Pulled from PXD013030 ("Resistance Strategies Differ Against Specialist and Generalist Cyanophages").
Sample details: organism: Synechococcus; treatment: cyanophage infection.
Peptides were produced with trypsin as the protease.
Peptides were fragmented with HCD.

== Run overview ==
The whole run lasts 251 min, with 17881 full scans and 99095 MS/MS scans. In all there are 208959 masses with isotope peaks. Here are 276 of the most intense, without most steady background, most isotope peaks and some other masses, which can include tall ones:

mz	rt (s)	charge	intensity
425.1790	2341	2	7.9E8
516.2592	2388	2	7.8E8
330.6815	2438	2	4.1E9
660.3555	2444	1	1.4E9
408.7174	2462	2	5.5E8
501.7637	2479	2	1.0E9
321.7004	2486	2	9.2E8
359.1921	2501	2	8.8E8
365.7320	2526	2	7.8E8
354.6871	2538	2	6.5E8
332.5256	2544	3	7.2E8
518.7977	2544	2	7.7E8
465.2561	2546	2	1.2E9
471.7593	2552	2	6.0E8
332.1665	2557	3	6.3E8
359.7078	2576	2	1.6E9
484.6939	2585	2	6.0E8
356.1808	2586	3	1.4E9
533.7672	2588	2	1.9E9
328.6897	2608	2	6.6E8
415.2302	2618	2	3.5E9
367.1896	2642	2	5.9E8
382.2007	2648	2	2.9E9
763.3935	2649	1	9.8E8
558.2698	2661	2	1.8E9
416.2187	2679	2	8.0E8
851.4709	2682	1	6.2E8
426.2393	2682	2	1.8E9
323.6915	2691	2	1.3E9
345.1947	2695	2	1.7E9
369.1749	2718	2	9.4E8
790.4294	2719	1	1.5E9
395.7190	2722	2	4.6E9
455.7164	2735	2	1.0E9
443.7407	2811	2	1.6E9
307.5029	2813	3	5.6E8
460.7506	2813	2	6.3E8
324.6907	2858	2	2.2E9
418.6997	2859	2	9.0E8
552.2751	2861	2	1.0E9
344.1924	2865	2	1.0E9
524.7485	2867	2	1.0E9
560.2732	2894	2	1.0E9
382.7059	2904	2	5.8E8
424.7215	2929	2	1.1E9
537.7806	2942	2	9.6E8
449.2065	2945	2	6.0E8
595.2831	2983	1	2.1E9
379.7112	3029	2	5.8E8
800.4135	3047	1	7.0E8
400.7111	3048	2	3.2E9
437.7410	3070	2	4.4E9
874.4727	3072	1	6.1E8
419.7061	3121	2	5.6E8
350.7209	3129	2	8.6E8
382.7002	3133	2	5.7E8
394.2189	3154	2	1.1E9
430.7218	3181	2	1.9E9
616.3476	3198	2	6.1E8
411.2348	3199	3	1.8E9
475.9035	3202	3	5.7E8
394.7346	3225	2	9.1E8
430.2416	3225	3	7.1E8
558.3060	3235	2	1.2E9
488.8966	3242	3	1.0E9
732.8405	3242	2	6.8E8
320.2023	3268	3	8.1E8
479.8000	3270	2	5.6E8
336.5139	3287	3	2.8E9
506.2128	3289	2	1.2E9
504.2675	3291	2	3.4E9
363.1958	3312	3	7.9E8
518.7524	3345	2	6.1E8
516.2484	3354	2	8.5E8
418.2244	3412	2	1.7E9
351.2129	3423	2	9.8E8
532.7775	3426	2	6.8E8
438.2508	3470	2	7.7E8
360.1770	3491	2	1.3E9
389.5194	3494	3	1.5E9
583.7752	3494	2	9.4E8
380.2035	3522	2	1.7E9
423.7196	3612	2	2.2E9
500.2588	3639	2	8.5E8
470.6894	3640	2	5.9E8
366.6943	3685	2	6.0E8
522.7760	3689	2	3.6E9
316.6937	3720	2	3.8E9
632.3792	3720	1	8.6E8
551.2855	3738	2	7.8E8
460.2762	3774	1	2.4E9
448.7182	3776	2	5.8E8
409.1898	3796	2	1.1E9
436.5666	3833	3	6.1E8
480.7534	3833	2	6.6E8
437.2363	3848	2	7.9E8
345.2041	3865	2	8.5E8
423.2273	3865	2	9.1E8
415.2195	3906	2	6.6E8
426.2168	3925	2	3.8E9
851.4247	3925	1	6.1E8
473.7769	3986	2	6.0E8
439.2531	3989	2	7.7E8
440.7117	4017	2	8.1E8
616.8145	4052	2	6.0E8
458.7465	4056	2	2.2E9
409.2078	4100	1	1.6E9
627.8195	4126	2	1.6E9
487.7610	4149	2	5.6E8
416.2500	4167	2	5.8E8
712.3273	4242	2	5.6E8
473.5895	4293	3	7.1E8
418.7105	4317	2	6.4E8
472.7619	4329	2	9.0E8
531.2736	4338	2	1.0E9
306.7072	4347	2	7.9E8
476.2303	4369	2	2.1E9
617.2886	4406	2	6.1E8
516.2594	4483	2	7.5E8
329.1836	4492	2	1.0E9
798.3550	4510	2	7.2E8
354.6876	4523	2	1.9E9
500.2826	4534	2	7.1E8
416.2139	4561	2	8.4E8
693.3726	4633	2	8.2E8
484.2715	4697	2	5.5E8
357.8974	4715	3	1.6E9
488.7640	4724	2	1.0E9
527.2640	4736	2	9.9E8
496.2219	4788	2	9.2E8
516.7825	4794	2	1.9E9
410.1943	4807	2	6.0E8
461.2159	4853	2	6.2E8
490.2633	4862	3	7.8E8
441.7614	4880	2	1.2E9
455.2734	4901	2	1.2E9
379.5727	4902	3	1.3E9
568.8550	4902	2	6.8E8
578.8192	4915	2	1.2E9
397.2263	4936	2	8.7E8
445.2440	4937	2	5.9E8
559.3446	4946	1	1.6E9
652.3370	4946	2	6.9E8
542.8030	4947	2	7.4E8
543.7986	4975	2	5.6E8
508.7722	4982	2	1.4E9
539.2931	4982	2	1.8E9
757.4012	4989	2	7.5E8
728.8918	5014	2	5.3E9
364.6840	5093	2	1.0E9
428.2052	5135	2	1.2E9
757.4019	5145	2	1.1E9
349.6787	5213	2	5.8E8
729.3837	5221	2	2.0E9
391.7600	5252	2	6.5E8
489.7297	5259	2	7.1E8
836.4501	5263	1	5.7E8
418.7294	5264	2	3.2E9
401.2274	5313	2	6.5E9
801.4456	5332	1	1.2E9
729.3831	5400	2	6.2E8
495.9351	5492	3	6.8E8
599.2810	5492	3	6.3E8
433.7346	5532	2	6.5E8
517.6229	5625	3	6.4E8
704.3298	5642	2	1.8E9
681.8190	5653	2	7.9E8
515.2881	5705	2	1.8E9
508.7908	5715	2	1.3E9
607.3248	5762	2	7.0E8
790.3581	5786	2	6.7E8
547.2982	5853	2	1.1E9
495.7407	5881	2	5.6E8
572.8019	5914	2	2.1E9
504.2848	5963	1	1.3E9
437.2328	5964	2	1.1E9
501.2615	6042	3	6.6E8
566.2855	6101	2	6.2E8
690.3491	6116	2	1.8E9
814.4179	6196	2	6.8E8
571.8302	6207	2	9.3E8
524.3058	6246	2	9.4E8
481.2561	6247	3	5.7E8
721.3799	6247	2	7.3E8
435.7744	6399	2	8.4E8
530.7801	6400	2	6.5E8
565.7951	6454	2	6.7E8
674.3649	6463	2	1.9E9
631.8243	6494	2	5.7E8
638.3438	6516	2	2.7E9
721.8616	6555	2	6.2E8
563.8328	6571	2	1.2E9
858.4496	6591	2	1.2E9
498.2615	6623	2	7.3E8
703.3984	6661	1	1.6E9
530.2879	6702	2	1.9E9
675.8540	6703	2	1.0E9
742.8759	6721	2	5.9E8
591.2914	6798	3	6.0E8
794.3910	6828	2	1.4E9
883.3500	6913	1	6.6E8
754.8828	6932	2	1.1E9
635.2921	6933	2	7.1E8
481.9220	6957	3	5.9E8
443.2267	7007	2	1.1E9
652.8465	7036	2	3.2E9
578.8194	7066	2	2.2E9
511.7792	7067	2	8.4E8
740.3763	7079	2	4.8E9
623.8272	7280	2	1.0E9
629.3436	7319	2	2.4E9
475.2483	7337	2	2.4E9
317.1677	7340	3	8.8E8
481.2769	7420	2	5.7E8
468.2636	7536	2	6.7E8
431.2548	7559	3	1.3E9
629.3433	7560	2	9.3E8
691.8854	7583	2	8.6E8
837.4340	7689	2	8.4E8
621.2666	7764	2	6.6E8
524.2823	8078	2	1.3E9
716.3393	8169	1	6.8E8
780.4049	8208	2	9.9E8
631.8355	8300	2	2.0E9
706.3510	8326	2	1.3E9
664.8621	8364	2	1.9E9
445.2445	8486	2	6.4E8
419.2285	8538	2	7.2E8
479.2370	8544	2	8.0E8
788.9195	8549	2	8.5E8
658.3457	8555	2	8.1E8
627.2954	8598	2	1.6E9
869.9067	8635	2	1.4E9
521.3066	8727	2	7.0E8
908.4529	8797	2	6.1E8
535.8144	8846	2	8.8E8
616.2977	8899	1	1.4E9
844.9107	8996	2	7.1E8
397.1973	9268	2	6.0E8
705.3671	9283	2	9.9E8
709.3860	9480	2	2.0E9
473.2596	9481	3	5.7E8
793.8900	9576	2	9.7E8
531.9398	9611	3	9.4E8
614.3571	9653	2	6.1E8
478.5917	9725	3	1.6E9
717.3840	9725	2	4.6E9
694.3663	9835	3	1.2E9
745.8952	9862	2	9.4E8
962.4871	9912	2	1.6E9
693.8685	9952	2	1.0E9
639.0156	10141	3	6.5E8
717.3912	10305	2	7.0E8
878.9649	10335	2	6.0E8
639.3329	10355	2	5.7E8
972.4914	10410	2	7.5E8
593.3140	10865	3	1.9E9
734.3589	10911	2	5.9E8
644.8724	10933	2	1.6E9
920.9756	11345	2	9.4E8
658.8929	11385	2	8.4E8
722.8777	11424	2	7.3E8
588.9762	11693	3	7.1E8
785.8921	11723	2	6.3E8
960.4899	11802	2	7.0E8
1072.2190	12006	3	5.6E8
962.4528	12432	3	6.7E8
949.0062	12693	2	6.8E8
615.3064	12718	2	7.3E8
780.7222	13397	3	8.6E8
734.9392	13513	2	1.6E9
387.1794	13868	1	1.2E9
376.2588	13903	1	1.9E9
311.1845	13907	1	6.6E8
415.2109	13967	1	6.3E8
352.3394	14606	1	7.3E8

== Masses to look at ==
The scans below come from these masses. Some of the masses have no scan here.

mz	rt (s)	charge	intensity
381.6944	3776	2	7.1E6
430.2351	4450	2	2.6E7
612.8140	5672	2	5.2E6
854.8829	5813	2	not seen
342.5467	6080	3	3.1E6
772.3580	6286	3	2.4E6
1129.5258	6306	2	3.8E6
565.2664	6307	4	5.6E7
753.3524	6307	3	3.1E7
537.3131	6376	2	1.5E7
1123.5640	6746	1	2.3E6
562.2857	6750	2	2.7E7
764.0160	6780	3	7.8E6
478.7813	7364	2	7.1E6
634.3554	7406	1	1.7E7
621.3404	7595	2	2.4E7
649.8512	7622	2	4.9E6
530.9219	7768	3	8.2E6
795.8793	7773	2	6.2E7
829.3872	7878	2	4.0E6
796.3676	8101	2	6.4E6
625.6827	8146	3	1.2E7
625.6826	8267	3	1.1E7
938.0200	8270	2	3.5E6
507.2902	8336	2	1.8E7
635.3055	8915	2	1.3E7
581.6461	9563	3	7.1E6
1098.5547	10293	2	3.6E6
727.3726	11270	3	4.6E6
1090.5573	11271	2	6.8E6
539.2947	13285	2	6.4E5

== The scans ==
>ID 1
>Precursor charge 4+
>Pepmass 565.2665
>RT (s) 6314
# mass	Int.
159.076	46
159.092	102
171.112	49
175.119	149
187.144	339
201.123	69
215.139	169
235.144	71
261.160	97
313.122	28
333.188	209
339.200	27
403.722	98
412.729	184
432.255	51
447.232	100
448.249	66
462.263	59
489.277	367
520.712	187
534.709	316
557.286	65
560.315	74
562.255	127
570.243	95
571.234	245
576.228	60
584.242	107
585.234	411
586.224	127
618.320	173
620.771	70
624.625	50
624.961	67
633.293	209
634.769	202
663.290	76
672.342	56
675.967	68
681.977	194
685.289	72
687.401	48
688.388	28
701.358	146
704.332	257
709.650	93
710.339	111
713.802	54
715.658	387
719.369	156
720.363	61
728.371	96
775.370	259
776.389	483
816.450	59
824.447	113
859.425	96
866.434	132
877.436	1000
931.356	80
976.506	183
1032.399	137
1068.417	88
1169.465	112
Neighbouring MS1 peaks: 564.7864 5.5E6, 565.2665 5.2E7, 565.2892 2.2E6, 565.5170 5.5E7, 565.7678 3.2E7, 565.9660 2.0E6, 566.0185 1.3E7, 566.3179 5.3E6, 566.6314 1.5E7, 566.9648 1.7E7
First choice: ITGDDWDRGEHVTGTEGVSAR
P(correct): 99%
Matched peaks: 877.436 y9, 776.389 y8, 715.658 y20 3+, 489.277 y5, 187.144 a2, 333.188 y3, 681.977 y19 3+, 976.506 y10, 618.320 y6, 215.139 b2, 719.369 y7, 175.119 y1, 701.358 y7-H2O, 159.092 imm W, 728.371 y14 2+, 859.425 y9-H2O, 201.123 internal VT, 624.961 y17 3+ 13C, 557.286 y11 2+, 432.255 y4, 624.625 y17 3+, 159.076 internal TG

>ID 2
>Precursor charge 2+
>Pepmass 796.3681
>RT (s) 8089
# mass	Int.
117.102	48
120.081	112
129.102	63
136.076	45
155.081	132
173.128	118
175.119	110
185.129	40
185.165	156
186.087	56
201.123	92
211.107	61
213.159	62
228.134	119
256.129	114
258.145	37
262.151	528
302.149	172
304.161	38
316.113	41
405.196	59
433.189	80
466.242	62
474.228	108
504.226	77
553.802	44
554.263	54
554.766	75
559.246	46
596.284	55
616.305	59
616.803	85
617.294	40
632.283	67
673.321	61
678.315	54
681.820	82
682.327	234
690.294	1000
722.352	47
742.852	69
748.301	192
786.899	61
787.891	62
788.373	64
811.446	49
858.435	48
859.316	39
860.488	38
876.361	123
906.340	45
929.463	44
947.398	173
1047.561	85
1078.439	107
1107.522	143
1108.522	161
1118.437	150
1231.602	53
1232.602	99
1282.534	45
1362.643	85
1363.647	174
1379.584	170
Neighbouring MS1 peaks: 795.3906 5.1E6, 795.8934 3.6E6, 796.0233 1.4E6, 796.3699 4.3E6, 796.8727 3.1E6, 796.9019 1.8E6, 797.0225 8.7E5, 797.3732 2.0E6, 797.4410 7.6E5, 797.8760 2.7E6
First choice: VIPGFMAQGGC[+57.0215]PN[+0.9840]SR
P(correct): 99%
Matched peaks: 690.294 y13 2+, 262.151 y2, 748.301 y7, 947.398 y9, 302.149 internal PGF, 1379.584 y13, 185.165 a2, 155.081 internal PG, 876.361 y8, 120.081 imm F, 175.119 y1, 474.228 y4, 1078.439 y10, 433.189 internal PGFM, 504.226 internal PGFMA, 632.283 internal PGFMAQ, 213.159 b2, 186.087 internal QG, 1282.534 y12

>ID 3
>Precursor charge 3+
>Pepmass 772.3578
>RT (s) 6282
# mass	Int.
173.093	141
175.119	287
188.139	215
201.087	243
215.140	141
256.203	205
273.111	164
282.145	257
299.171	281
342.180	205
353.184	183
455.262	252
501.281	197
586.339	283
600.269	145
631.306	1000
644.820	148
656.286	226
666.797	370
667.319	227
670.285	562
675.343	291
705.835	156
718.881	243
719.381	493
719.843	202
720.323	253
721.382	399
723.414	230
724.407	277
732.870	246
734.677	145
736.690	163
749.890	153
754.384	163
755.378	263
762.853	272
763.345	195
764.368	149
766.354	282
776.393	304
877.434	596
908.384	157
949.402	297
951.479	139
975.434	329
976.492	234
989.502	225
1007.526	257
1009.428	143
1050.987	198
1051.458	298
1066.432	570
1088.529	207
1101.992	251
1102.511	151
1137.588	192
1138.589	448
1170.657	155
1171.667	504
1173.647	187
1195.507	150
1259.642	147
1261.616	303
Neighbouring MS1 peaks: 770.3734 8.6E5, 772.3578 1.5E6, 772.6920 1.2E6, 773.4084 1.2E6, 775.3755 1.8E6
First choice: not identified

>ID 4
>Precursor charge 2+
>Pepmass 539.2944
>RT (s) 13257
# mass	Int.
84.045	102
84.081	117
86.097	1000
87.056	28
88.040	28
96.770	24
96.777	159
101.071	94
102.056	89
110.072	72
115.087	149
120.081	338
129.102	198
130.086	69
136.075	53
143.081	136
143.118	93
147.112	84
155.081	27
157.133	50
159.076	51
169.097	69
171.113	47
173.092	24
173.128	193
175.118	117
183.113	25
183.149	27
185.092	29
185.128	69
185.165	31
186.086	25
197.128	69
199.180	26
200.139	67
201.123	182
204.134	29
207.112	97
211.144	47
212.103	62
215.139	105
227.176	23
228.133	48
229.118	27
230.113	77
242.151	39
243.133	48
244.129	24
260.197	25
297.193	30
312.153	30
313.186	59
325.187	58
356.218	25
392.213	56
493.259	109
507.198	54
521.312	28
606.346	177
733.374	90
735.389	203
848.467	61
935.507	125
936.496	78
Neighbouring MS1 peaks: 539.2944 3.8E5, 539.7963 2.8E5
First choice: AASLEITSTGK
P(correct): 99%
Matched peaks: 86.097 imm L/I, 735.389 y7, 129.102 y1-H2O, 173.128 internal SL-CO, 201.123 internal SL, 606.346 y6, 115.087 a2, 143.081 b2, 935.507 y9, 84.081 imm K-NH3, 493.259 y5, 215.139 internal IT, 84.045 imm E-H2O, 102.056 imm E, 147.112 y1, 230.113 b3, 197.128 internal IT-H2O, 130.086 y1-NH3, 212.103 b3-H2O, 848.467 y8, 325.187 b4-H2O, 392.213 y4, 159.076 internal AS, 243.133 internal LE, 204.134 y2, 183.113 internal SL-H2O, 356.218 internal LEI

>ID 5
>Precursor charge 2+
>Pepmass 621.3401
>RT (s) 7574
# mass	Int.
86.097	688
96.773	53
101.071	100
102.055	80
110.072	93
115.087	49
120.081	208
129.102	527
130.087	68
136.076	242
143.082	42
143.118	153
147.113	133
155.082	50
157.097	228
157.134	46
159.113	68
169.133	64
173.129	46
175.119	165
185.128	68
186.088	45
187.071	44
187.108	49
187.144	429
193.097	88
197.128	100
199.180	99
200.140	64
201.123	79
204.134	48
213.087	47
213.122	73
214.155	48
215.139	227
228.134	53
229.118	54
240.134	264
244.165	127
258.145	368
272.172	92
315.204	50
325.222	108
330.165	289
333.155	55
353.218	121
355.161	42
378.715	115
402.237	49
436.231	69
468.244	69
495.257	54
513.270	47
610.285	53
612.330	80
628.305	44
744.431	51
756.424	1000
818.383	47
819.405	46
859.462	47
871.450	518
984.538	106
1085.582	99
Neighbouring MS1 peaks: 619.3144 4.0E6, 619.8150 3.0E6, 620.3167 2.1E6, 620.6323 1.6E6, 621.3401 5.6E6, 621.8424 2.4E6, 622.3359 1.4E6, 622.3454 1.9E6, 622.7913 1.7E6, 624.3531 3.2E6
First choice: GVTIDPGSLSAPK
P(correct): 99%
Matched peaks: 756.424 y8, 86.097 imm L/I, 129.102 a2, 871.450 y9, 187.144 internal TI-CO, 258.145 b3, 330.165 internal TID, 240.134 b3-H2O, 157.097 b2, 215.139 internal TI, 147.113 y1, 244.165 y2, 353.218 b4-H2O, 378.715 y8 2+, 984.538 y10, 197.128 internal TI-H2O, 1085.582 y11, 612.330 precursor-H2O 2+, 201.123 internal VT, 436.231 y9 2+, 468.244 b5-H2O, 130.087 y1-NH3, 229.118 internal ID, 155.082 internal PG, 315.204 y3, 402.237 y4, 213.087 internal DP, 513.270 internal PGSLSA, 173.129 internal VT-CO

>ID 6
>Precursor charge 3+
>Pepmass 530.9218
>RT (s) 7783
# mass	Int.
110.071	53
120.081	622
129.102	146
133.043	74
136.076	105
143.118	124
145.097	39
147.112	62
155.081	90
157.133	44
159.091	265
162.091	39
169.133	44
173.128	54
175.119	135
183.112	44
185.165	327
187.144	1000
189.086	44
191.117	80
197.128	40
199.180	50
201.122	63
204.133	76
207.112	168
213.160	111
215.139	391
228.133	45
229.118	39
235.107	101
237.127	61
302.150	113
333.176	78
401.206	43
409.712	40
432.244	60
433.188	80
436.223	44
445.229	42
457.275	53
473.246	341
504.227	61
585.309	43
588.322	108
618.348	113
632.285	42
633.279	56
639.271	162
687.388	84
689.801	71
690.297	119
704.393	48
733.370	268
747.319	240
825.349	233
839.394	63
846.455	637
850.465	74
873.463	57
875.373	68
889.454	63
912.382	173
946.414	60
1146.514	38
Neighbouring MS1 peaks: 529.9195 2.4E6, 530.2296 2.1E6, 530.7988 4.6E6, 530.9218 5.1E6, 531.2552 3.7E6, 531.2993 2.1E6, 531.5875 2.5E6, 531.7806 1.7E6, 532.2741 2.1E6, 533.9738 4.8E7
Against scan 2, this peptide measures about 0.98 Da lighter. Shared peaks include scan 2's b2 and y1. Shifted by that mass, divided by the ion's charge: that scan's y4 to 473.246, y7 to 747.319, y8 to 875.373, y9 to 946.414, y13 2+ to 689.801.
First choice: VIPGFMAQGGC[+57.0215]PNSR
P(correct): 99%
Matched peaks: 120.081 imm F, 473.246 y4, 185.165 a2, 747.319 y7, 175.119 y1, 690.297 y6, 302.150 internal PGF, 213.160 b2, 433.188 internal PGFM, 133.043 imm C(cam), 689.801 y13 2+, 875.373 y8, 237.127 y4 2+, 504.227 internal PGFMA, 946.414 y9, 633.279 y5, 632.285 internal PGFMAQ

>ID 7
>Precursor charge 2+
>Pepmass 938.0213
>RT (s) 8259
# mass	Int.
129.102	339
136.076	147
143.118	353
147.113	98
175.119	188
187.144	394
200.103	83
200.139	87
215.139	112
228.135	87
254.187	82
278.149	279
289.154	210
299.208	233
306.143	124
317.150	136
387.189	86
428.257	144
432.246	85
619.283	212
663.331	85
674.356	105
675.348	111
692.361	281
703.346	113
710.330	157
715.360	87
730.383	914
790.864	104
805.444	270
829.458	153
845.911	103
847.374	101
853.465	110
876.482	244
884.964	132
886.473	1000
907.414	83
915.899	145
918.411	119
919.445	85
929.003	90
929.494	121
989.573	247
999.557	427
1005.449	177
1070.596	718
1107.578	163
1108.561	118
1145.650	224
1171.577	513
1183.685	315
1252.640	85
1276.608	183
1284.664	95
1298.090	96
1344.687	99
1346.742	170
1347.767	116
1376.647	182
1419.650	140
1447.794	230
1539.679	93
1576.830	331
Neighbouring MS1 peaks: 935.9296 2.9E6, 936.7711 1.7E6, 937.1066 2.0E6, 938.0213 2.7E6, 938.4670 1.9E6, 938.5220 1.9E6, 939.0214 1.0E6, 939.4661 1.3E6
First choice: GLKETYIALGVPTQSAAR
P(correct): 99%
Matched peaks: 886.473 y9, 730.383 y7, 1070.596 y11, 999.557 y10, 143.118 a2, 1576.830 y15, 1183.685 y12, 692.361 b6, 805.444 b7, 989.573 b9, 876.482 b8, 299.208 b3, 1447.794 y14, 1145.650 b11, 175.119 y1, 1346.742 y13, 829.458 y8, 136.076 imm Y, 674.356 b6-H2O

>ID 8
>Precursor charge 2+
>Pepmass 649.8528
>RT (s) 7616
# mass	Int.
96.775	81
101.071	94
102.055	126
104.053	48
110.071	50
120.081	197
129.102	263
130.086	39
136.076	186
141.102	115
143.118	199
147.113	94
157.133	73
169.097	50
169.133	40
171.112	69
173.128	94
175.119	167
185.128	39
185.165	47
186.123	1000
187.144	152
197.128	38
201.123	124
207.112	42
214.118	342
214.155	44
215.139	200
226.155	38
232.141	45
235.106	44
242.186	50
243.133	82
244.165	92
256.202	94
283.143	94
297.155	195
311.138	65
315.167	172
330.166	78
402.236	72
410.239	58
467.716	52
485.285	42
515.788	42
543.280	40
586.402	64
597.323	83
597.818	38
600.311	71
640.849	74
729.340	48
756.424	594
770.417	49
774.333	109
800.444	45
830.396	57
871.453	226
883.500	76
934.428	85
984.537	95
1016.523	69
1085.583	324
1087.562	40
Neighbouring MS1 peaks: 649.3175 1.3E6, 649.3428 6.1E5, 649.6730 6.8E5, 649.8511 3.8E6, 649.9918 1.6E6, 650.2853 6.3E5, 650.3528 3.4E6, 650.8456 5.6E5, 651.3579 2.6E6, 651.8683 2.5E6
Compared with scan 5, the neutral mass is about 57.03 Da heavier. The peaks in common include that scan's y1, y2, y4, y8, y9, y10 and y11. Moved by the same mass: that scan's b2 to 214.118, b3 to 315.167.
First choice: [+57.0215]-GVTIDPGSLSAPK
P(correct): 70%
Other possibilities: another sequence or form, 30%
Matched peaks: 186.123 a2, 756.424 y8, 214.118 b2, 1085.583 y11, 129.102 y1-H2O, 871.453 y9, 215.139 internal TI, 297.155 b3-H2O, 315.167 b3, 187.144 internal TI-CO, 201.123 internal VT, 141.102 internal AP-CO, 984.537 y10, 147.113 y1, 173.128 internal VT-CO, 244.165 y2, 330.166 internal TID, 640.849 precursor-H2O 2+, 402.236 y4, 410.239 b4-H2O, 169.097 internal AP, 543.280 b5, 130.086 y1-NH3, 226.155 y2-H2O, 197.128 internal TI-H2O

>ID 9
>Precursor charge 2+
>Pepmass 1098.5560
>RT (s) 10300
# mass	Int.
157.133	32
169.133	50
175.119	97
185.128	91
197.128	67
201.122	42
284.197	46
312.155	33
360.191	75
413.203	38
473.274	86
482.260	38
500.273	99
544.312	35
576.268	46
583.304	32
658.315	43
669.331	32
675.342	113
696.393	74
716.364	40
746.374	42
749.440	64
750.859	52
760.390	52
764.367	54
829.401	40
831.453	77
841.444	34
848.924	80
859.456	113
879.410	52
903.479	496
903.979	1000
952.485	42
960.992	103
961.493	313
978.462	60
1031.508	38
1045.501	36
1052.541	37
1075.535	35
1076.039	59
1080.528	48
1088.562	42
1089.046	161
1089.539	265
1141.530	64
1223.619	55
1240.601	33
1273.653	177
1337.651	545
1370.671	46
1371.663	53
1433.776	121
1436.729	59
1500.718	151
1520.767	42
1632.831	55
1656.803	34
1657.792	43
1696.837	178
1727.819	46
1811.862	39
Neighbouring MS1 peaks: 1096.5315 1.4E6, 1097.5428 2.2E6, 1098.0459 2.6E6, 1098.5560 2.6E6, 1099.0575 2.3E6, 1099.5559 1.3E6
First choice: IAVTDPVYPVYVDTNVM[+15.9949]AGR
P(correct): 99%
Matched peaks: 1337.651 y12, 1089.539 precursor-H2O 2+, 1696.837 y15, 1273.653 y12-CH4SO, 1500.718 y13, 859.456 b8, 500.273 b5, 175.119 y1, 185.128 b2, 848.924 y15 2+, 360.191 internal PVY, 696.393 b7, 1141.530 y10, 978.462 y9, 1632.831 y15-CH4SO, 764.367 y7, 750.859 y13 2+, 284.197 b3, 1811.862 y16, 413.203 internal VTDP, 482.260 b5-H2O, 841.444 b8-H2O, 312.155 internal DPV, 1240.601 y11, 669.331 y12 2+, 157.133 a2

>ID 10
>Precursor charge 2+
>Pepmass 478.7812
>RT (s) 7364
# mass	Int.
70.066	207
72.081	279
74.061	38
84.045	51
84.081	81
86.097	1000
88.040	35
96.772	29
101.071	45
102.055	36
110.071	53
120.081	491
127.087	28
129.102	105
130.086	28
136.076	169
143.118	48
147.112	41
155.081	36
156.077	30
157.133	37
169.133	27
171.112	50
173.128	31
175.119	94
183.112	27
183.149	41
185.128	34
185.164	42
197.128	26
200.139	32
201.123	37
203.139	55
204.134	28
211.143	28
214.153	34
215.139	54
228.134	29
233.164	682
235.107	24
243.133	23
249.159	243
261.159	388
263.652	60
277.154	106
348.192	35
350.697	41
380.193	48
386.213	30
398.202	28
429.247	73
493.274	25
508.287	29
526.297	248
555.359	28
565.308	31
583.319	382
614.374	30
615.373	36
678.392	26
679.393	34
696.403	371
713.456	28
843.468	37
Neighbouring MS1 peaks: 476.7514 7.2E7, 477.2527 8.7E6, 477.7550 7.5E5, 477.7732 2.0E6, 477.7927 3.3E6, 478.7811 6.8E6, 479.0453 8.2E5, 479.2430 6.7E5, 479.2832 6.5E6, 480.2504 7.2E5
First choice: LFLGPPGAGK
P(correct): 99%
Matched peaks: 86.097 imm L/I, 233.164 a2, 120.081 imm F, 261.159 b2, 583.319 y7, 696.403 y8, 526.297 y6, 70.066 imm P, 129.102 y1-H2O, 84.081 imm K-NH3, 429.247 y5, 263.652 y6 2+, 171.112 internal LG, 143.118 internal LG-CO, 380.193 internal PPGAG, 147.112 y1, 843.468 y9, 155.081 internal GP, 204.134 y2, 127.087 internal GP-CO, 130.086 y1-NH3

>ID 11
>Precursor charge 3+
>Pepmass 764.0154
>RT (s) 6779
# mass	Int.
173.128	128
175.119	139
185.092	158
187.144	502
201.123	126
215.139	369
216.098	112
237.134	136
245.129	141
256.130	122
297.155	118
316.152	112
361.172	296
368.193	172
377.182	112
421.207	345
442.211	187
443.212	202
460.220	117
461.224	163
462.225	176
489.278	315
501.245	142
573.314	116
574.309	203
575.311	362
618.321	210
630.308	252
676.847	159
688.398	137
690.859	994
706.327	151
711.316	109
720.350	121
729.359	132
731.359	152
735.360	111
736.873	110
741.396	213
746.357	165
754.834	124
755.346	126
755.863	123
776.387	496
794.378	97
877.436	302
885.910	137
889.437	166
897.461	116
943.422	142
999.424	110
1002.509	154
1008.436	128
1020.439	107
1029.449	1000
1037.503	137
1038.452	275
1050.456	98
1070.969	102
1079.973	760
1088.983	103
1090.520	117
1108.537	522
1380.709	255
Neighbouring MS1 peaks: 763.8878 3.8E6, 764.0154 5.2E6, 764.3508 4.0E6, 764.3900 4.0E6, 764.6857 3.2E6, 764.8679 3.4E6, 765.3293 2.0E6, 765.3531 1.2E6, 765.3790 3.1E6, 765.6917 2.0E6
First choice: ITGDDW[+31.9898]DRGEHVTGTEGVSAR
P(correct): 35%
Other possibilities: another sequence or form, 65%
Matched peaks: 1029.449 y19-H2O 2+, 1079.973 y20-H2O 2+, 187.144 a2, 776.387 y8, 215.139 b2, 489.278 y5, 877.436 y9, 1038.452 y19 2+, 618.321 y6, 943.422 y17-H2O 2+, 175.119 y1, 885.910 y16-H2O 2+, 1088.983 y20 2+

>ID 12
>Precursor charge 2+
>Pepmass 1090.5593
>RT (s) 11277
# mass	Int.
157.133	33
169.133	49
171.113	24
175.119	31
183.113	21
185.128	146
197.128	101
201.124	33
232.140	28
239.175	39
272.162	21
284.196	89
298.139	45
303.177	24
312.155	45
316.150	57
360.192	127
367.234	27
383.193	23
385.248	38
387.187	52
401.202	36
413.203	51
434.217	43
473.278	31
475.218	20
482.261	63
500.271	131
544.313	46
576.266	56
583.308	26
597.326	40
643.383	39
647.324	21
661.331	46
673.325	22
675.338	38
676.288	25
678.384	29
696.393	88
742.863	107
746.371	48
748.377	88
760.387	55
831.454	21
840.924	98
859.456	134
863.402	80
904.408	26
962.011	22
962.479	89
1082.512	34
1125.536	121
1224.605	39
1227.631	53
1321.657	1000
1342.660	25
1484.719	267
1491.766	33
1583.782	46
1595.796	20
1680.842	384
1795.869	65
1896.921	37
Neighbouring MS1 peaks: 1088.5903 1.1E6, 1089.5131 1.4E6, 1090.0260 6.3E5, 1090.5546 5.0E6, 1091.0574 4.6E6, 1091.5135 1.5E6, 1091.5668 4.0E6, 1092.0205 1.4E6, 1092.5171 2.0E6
Against scan 9, the neutral mass is about 15.99 Da lighter. Shared peaks include that scan's b2, b3, b5, b7, b8 and y1. Moved by the same mass: scan 9's y7 to 748.377, y9 to 962.479, y10 to 1125.536, y11 to 1224.605, y12 to 1321.657.
First choice: IAVTDPVYPVYVDTNVMAGR
P(correct): 99%
Matched peaks: 1321.657 y12, 1680.842 y15, 1484.719 y13, 185.128 b2, 859.456 b8, 500.271 b5, 360.192 internal PVY, 1125.536 y10, 742.863 y13 2+, 197.128 internal PV, 840.924 y15 2+, 962.479 y9, 284.196 b3, 748.377 y7, 696.393 b7, 863.402 y8, 1795.869 y16, 482.261 b5-H2O, 316.150 internal VTD, 387.187 internal AVTD, 413.203 internal VTDP, 169.133 internal PV-CO, 1583.782 y14, 661.331 y12 2+, 312.155 internal DPV, 298.139 internal VTD-H2O, 434.217 y4, 597.326 b6, 1224.605 y11, 385.248 b4, 675.338 internal PVYVDT, 1896.921 y17, 201.124 internal VT, 157.133 a2, 175.119 y1, 678.384 b7-H2O, 232.140 y2, 367.234 b4-H2O, 303.177 y3, 171.113 internal AV, 272.162 internal AVT, 183.113 internal VT-H2O, 647.324 y6, 475.218 internal DPVY

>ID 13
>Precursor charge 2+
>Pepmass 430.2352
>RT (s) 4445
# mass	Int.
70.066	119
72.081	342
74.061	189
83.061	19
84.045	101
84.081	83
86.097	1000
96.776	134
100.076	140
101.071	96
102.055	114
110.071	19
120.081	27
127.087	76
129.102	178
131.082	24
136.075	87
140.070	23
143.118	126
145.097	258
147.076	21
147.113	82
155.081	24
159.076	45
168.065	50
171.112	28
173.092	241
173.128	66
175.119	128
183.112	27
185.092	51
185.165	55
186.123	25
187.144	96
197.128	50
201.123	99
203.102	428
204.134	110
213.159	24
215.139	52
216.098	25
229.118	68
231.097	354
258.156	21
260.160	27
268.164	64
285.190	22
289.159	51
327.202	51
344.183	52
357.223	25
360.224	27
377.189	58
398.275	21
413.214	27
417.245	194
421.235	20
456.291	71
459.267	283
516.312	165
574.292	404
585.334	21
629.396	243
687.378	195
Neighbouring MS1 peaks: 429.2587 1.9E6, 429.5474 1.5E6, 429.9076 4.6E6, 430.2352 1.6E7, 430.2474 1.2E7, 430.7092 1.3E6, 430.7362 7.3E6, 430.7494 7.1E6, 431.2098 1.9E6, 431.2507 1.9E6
First choice: ATLDGINR
P(correct): 98%
Matched peaks: 86.097 imm L/I, 574.292 y5, 459.267 y4, 145.097 a2, 173.092 b2, 687.378 y6, 74.061 imm T, 175.119 y1, 268.164 b3-H2O, 289.159 y2, 155.081 b2-H2O

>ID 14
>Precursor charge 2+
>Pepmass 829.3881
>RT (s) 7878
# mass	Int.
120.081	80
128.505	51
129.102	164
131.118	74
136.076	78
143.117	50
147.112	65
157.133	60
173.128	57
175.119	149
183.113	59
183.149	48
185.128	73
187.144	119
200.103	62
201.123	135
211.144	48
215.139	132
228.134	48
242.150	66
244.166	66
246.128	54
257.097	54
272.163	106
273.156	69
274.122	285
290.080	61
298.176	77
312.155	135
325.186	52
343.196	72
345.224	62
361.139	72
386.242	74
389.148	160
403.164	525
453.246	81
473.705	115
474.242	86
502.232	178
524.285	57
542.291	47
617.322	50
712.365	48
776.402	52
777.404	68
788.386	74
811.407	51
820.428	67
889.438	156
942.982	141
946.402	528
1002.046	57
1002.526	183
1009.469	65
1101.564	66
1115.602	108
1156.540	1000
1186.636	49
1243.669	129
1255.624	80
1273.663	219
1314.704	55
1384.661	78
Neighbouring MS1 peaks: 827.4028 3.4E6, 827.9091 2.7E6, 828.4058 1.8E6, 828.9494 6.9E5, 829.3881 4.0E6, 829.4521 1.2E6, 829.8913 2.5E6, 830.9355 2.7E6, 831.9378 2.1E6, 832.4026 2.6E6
First choice: LC[+57.0215]EVPIPC[+57.0215]NDDAVR
P(correct): 85%
Other possibilities: another sequence or form, 15%
Matched peaks: 1156.540 y10, 946.402 y8, 403.164 b3, 274.122 b2, 502.232 b4, 389.148 internal C[+57.0215]EV, 175.119 y1, 473.705 y8 2+, 1384.661 y12, 345.224 y3, 290.080 internal C[+57.0215]E, 246.128 a2, 712.365 b6, 183.149 internal PI-CO, 211.144 internal PI

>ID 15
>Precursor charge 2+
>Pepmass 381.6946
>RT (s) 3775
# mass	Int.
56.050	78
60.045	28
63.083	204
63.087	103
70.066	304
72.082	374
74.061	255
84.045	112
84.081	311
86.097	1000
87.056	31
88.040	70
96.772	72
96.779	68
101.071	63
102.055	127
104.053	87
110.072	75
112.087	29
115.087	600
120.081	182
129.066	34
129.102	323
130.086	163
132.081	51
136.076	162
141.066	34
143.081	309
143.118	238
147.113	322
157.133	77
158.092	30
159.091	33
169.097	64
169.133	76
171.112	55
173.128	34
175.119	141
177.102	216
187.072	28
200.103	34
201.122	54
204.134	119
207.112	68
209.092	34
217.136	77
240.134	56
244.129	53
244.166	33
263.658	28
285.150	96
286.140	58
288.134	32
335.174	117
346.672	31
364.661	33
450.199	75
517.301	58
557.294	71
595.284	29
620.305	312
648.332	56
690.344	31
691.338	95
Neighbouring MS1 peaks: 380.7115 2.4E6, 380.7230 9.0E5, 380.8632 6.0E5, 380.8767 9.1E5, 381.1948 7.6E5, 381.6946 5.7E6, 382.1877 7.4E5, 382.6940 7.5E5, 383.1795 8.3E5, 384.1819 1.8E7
First choice: AAGLDMGK
P(correct): 99%
Matched peaks: 86.097 imm L/I, 115.087 a2, 129.102 y1-H2O, 147.113 y1, 620.305 y6, 84.081 imm K-NH3, 143.081 b2, 130.086 y1-NH3, 204.134 y2, 335.174 y3, 691.338 y7, 104.053 imm M, 450.199 y4, 88.040 imm D, 286.140 internal GLD, 200.103 b3

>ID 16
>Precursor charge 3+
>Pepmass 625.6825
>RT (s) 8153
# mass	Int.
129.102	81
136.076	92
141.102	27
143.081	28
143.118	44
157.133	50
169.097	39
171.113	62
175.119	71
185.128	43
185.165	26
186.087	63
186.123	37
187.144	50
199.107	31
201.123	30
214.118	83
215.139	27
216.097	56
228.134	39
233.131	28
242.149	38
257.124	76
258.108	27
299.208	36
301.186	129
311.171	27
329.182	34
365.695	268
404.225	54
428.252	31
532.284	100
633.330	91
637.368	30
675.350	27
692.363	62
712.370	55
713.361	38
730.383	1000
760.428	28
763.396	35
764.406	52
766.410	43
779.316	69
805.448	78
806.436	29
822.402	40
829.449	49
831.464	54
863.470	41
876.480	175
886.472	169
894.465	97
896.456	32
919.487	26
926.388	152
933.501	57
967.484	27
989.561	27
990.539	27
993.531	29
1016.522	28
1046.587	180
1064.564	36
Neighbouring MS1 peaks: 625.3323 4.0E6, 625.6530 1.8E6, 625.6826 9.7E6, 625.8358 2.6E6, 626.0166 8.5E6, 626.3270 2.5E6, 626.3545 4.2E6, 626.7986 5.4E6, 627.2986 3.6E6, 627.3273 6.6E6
Same neutral mass as scan 7, in a different charge state, but 2 min earlier. Recurring here: scan 7's b6, b7, b8, b9, y1, y7, y8 and y9.
First choice: GLKETYIALGVPTQSAAR
P(correct): 99%
Matched peaks: 730.383 y7, 365.695 y7 2+, 1046.587 b10, 876.480 b8, 886.472 y9, 532.284 y5, 136.076 imm Y, 633.330 y6, 805.448 b7, 175.119 y1, 171.113 b2, 692.363 b6, 216.097 internal QS, 712.370 y7-H2O, 404.225 y4, 157.133 internal IA-CO, 829.449 y8, 143.118 a2, 185.128 internal IA, 713.361 y7-NH3, 242.149 internal ALG, 299.208 b3, 199.107 internal PT, 428.252 b4, 806.436 b16-H2O 2+, 143.081 internal AA, 141.102 b3-H2O 2+, 989.561 b9

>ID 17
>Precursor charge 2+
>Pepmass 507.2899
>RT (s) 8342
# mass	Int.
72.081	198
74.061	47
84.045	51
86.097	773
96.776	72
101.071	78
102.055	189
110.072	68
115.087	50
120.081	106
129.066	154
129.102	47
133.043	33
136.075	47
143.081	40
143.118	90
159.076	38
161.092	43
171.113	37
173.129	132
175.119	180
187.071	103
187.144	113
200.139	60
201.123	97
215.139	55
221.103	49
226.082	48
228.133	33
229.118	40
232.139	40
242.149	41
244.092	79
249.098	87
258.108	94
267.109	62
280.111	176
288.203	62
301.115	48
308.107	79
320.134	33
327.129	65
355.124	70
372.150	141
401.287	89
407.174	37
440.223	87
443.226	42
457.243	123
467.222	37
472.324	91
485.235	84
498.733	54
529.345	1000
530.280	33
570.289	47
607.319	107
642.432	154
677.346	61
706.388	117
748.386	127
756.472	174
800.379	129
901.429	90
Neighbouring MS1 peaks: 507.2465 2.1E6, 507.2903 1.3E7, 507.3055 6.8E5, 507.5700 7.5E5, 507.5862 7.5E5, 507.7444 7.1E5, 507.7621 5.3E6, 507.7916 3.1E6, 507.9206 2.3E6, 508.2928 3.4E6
First choice: AGENIGALLR
P(correct): 99%
Matched peaks: 529.345 y5, 86.097 imm L/I, 102.055 imm E, 175.119 y1, 756.472 y7, 642.432 y6, 129.066 b2, 372.150 b4, 457.243 a5, 187.071 internal GE, 258.108 b3, 472.324 y4, 143.118 internal IG-CO, 401.287 y3, 485.235 b5, 244.092 internal EN, 101.071 a2, 355.124 b4-NH3, 288.203 y2, 200.139 internal NI-CO, 84.045 imm E-H2O, 301.115 internal GEN, 226.082 internal EN-H2O, 242.149 internal IGA, 159.076 internal GE-CO, 171.113 internal IG, 467.222 b5-H2O, 228.133 internal NI

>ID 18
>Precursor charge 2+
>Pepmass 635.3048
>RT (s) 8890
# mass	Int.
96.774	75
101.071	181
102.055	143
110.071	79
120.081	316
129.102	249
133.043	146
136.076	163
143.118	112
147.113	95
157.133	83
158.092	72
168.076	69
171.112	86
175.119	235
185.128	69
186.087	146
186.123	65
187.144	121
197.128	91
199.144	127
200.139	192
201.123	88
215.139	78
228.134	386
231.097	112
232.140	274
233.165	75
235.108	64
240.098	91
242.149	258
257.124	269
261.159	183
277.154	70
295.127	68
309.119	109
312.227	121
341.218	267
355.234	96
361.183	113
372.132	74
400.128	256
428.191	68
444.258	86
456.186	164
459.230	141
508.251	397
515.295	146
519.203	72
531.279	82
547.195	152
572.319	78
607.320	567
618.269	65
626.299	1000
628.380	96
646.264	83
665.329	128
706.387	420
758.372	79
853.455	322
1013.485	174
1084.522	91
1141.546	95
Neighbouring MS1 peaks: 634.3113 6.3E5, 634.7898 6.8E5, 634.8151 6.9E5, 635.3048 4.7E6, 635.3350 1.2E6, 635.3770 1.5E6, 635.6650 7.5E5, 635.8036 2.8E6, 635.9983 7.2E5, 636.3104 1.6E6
First choice: QGAC[+57.0215]FVVFEGR
P(correct): 99%
Matched peaks: 626.299 precursor-H2O 2+, 607.320 y5, 706.387 y6, 508.251 y4, 853.455 y7, 120.081 imm F, 232.140 y2, 257.124 b3, 400.128 b4-NH3, 175.119 y1, 101.071 a1, 1013.485 y8, 547.195 b5-NH3, 186.087 b2, 133.043 imm C(cam), 102.055 imm E, 199.144 internal VV, 361.183 y3, 1141.546 y10, 240.098 b3-NH3, 1084.522 y9, 646.264 b6-NH3, 158.092 a2, 168.076 b2-H2O

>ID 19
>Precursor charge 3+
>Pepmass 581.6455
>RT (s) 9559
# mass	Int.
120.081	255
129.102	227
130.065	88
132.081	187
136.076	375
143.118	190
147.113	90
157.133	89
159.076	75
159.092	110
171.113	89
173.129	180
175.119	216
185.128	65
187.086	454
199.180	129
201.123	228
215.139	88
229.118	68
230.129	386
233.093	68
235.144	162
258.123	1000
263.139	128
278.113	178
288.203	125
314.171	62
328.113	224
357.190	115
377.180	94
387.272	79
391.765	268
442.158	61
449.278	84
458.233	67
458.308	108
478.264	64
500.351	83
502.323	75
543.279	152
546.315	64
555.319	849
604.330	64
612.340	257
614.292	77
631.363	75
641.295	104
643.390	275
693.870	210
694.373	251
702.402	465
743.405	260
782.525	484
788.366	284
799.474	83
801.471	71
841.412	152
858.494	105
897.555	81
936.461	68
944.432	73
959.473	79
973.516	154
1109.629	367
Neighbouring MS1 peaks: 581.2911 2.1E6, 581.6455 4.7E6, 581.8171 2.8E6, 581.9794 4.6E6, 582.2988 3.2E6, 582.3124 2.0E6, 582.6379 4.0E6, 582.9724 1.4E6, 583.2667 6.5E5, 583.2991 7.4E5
First choice: AWVYNPDDPGKLVLR
P(correct): 99%
Matched peaks: 258.123 b2, 555.319 y10 2+, 782.525 y7, 230.129 a2, 136.076 imm Y, 1109.629 y10, 391.765 y7 2+, 743.405 y13 2+, 612.340 y11 2+, 694.373 y12 2+ 13C, 328.113 internal PDD, 175.119 y1, 693.870 y12 2+, 278.113 internal YN, 235.144 internal VY-CO, 263.139 internal VY, 288.203 y2, 357.190 b3, 159.092 imm W, 377.180 internal VYN, 449.278 y8 2+, 500.351 y4, 897.555 y8, 387.272 y3, 546.315 y10-H2O 2+, 442.158 internal NPDD

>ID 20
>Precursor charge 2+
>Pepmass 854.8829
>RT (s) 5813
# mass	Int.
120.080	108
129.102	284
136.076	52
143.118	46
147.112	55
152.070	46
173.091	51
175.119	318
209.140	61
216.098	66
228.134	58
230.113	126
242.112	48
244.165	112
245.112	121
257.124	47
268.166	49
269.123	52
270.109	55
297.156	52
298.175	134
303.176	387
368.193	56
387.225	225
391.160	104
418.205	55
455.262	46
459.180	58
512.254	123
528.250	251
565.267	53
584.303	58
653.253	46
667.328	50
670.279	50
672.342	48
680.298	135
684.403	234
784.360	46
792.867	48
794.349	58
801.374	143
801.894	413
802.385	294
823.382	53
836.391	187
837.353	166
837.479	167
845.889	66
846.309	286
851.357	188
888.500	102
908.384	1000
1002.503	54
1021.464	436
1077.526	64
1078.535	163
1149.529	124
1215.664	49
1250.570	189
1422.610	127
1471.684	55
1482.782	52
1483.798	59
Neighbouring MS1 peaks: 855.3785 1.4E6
First choice: ATNGDTQLGGNDFDQR
P(correct): 99%
Matched peaks: 908.384 y8, 1021.464 y9, 303.176 y2, 175.119 y1, 1250.570 y11, 851.357 y7, 801.374 b8, 680.298 y5, 1422.610 y13, 230.113 internal TQ, 1149.529 y10, 120.080 imm F, 391.160 internal FDQ, 216.098 internal TN, 228.134 internal LGG, 794.349 y6, 459.180 b5, 270.109 b3-NH3, 418.205 y3, 565.267 y4, 269.123 b3-H2O, 173.091 b2, 670.279 b7-H2O

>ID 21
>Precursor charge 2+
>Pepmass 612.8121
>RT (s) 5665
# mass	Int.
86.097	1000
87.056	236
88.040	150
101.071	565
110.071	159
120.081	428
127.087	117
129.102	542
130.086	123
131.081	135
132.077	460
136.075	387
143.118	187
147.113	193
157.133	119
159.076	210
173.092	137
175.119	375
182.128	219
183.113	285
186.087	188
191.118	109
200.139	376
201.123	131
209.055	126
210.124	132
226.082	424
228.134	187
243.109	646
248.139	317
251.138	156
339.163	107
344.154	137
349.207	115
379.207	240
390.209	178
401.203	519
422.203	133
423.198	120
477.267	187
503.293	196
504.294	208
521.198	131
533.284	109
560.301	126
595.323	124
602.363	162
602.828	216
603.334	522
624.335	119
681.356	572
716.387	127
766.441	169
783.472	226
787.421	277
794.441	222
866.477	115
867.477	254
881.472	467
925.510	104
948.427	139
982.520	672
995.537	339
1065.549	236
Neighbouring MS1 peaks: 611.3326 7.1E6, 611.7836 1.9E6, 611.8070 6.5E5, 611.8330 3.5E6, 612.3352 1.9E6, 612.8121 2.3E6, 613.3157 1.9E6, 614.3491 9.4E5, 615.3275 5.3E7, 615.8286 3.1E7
First choice: NQTSLGFGATTK
P(correct): 99%
Matched peaks: 86.097 imm L/I, 982.520 y10, 243.109 b2, 681.356 y7, 101.071 imm Q, 129.102 y1-H2O, 881.472 y9, 120.081 imm F, 226.082 b2-NH3, 87.056 a1, 794.441 y8, 147.113 y1, 477.267 y5, 344.154 b3, 130.086 y1-NH3, 624.335 y6, 349.207 y3

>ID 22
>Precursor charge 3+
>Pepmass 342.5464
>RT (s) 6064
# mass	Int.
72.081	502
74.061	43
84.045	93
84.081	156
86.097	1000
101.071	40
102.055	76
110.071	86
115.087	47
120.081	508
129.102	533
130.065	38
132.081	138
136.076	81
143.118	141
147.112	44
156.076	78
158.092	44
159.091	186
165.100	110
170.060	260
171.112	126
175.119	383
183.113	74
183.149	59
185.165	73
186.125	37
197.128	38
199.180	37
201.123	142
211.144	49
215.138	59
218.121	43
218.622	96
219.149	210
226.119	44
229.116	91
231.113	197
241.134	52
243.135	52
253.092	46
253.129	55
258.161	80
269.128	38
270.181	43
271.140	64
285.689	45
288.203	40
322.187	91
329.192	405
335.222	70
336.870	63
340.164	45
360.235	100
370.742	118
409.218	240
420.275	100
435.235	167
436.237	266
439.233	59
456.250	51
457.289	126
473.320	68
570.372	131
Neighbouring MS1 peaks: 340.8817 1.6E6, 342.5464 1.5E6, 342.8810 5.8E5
First choice: WVAVIKPGR
P(correct): 99%
Matched peaks: 86.097 imm L/I, 72.081 imm V, 329.192 y3, 175.119 y1, 159.091 imm W, 84.081 imm K-NH3, 570.372 y5, 457.289 y4, 370.742 y7 2+, 165.100 y3 2+, 420.275 y8 2+, 258.161 a2, 335.222 y6 2+, 336.870 precursor-NH3 3+, 285.689 y5 2+, 158.092 y1-NH3, 270.181 internal VAV

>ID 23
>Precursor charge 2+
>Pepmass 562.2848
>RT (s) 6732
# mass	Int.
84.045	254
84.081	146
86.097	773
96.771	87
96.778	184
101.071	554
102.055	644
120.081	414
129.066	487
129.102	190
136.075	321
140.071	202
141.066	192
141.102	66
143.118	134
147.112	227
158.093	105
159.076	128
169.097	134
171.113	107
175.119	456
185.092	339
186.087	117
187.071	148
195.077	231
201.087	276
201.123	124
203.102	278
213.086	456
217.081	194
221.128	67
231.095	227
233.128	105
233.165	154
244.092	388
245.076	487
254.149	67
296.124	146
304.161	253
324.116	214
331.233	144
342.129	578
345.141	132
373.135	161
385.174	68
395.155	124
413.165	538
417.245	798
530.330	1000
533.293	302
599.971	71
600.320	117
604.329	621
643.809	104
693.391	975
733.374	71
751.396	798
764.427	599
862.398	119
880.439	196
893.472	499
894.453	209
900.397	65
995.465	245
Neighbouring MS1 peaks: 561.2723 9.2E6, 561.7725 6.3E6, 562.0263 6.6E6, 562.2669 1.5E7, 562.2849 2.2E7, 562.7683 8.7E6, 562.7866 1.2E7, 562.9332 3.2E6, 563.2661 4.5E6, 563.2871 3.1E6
First choice: ETEAYILER
P(correct): 99%
Matched peaks: 530.330 y4, 693.391 y5, 417.245 y3, 86.097 imm L/I, 102.055 a1, 764.427 y6, 342.129 b3-H2O, 413.165 b4-H2O, 893.472 y7, 175.119 y1, 213.086 b2-H2O, 136.075 imm Y, 203.102 a2, 201.087 internal EA, 84.045 imm E-H2O, 304.161 y2, 231.095 b2, 158.093 y1-NH3

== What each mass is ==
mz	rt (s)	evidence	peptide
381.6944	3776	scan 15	AAGLDMGK
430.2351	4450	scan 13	ATLDGINR
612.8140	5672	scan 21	NQTSLGFGATTK
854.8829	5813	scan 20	ATNGDTQLGGNDFDQR
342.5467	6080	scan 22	WVAVIKPGR
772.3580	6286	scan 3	no label
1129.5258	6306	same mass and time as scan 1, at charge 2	ITGDDWDRGEHVTGTEGVSAR
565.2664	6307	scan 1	ITGDDWDRGEHVTGTEGVSAR
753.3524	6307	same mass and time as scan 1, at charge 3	ITGDDWDRGEHVTGTEGVSAR
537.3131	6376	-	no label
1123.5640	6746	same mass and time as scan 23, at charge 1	ETEAYILER
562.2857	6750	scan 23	ETEAYILER
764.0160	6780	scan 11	ITGDDW[+31.9898]DRGEHVTGTEGVSAR (only a guess)
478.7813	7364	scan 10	LFLGPPGAGK
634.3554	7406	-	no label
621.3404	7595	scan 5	GVTIDPGSLSAPK
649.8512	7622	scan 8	[+57.0215]-GVTIDPGSLSAPK (uncertain)
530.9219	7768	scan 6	VIPGFMAQGGC[+57.0215]PNSR
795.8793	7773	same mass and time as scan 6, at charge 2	VIPGFMAQGGC[+57.0215]PNSR
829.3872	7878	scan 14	LC[+57.0215]EVPIPC[+57.0215]NDDAVR
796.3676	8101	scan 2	VIPGFMAQGGC[+57.0215]PN[+0.9840]SR
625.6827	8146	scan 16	GLKETYIALGVPTQSAAR
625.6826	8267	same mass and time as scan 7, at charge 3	GLKETYIALGVPTQSAAR
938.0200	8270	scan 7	GLKETYIALGVPTQSAAR
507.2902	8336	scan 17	AGENIGALLR
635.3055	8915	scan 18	QGAC[+57.0215]FVVFEGR
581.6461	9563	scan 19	AWVYNPDDPGKLVLR
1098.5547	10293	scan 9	IAVTDPVYPVYVDTNVM[+15.9949]AGR
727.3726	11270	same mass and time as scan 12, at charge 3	IAVTDPVYPVYVDTNVMAGR
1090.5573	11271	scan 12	IAVTDPVYPVYVDTNVMAGR
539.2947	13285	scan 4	AASLEITSTGK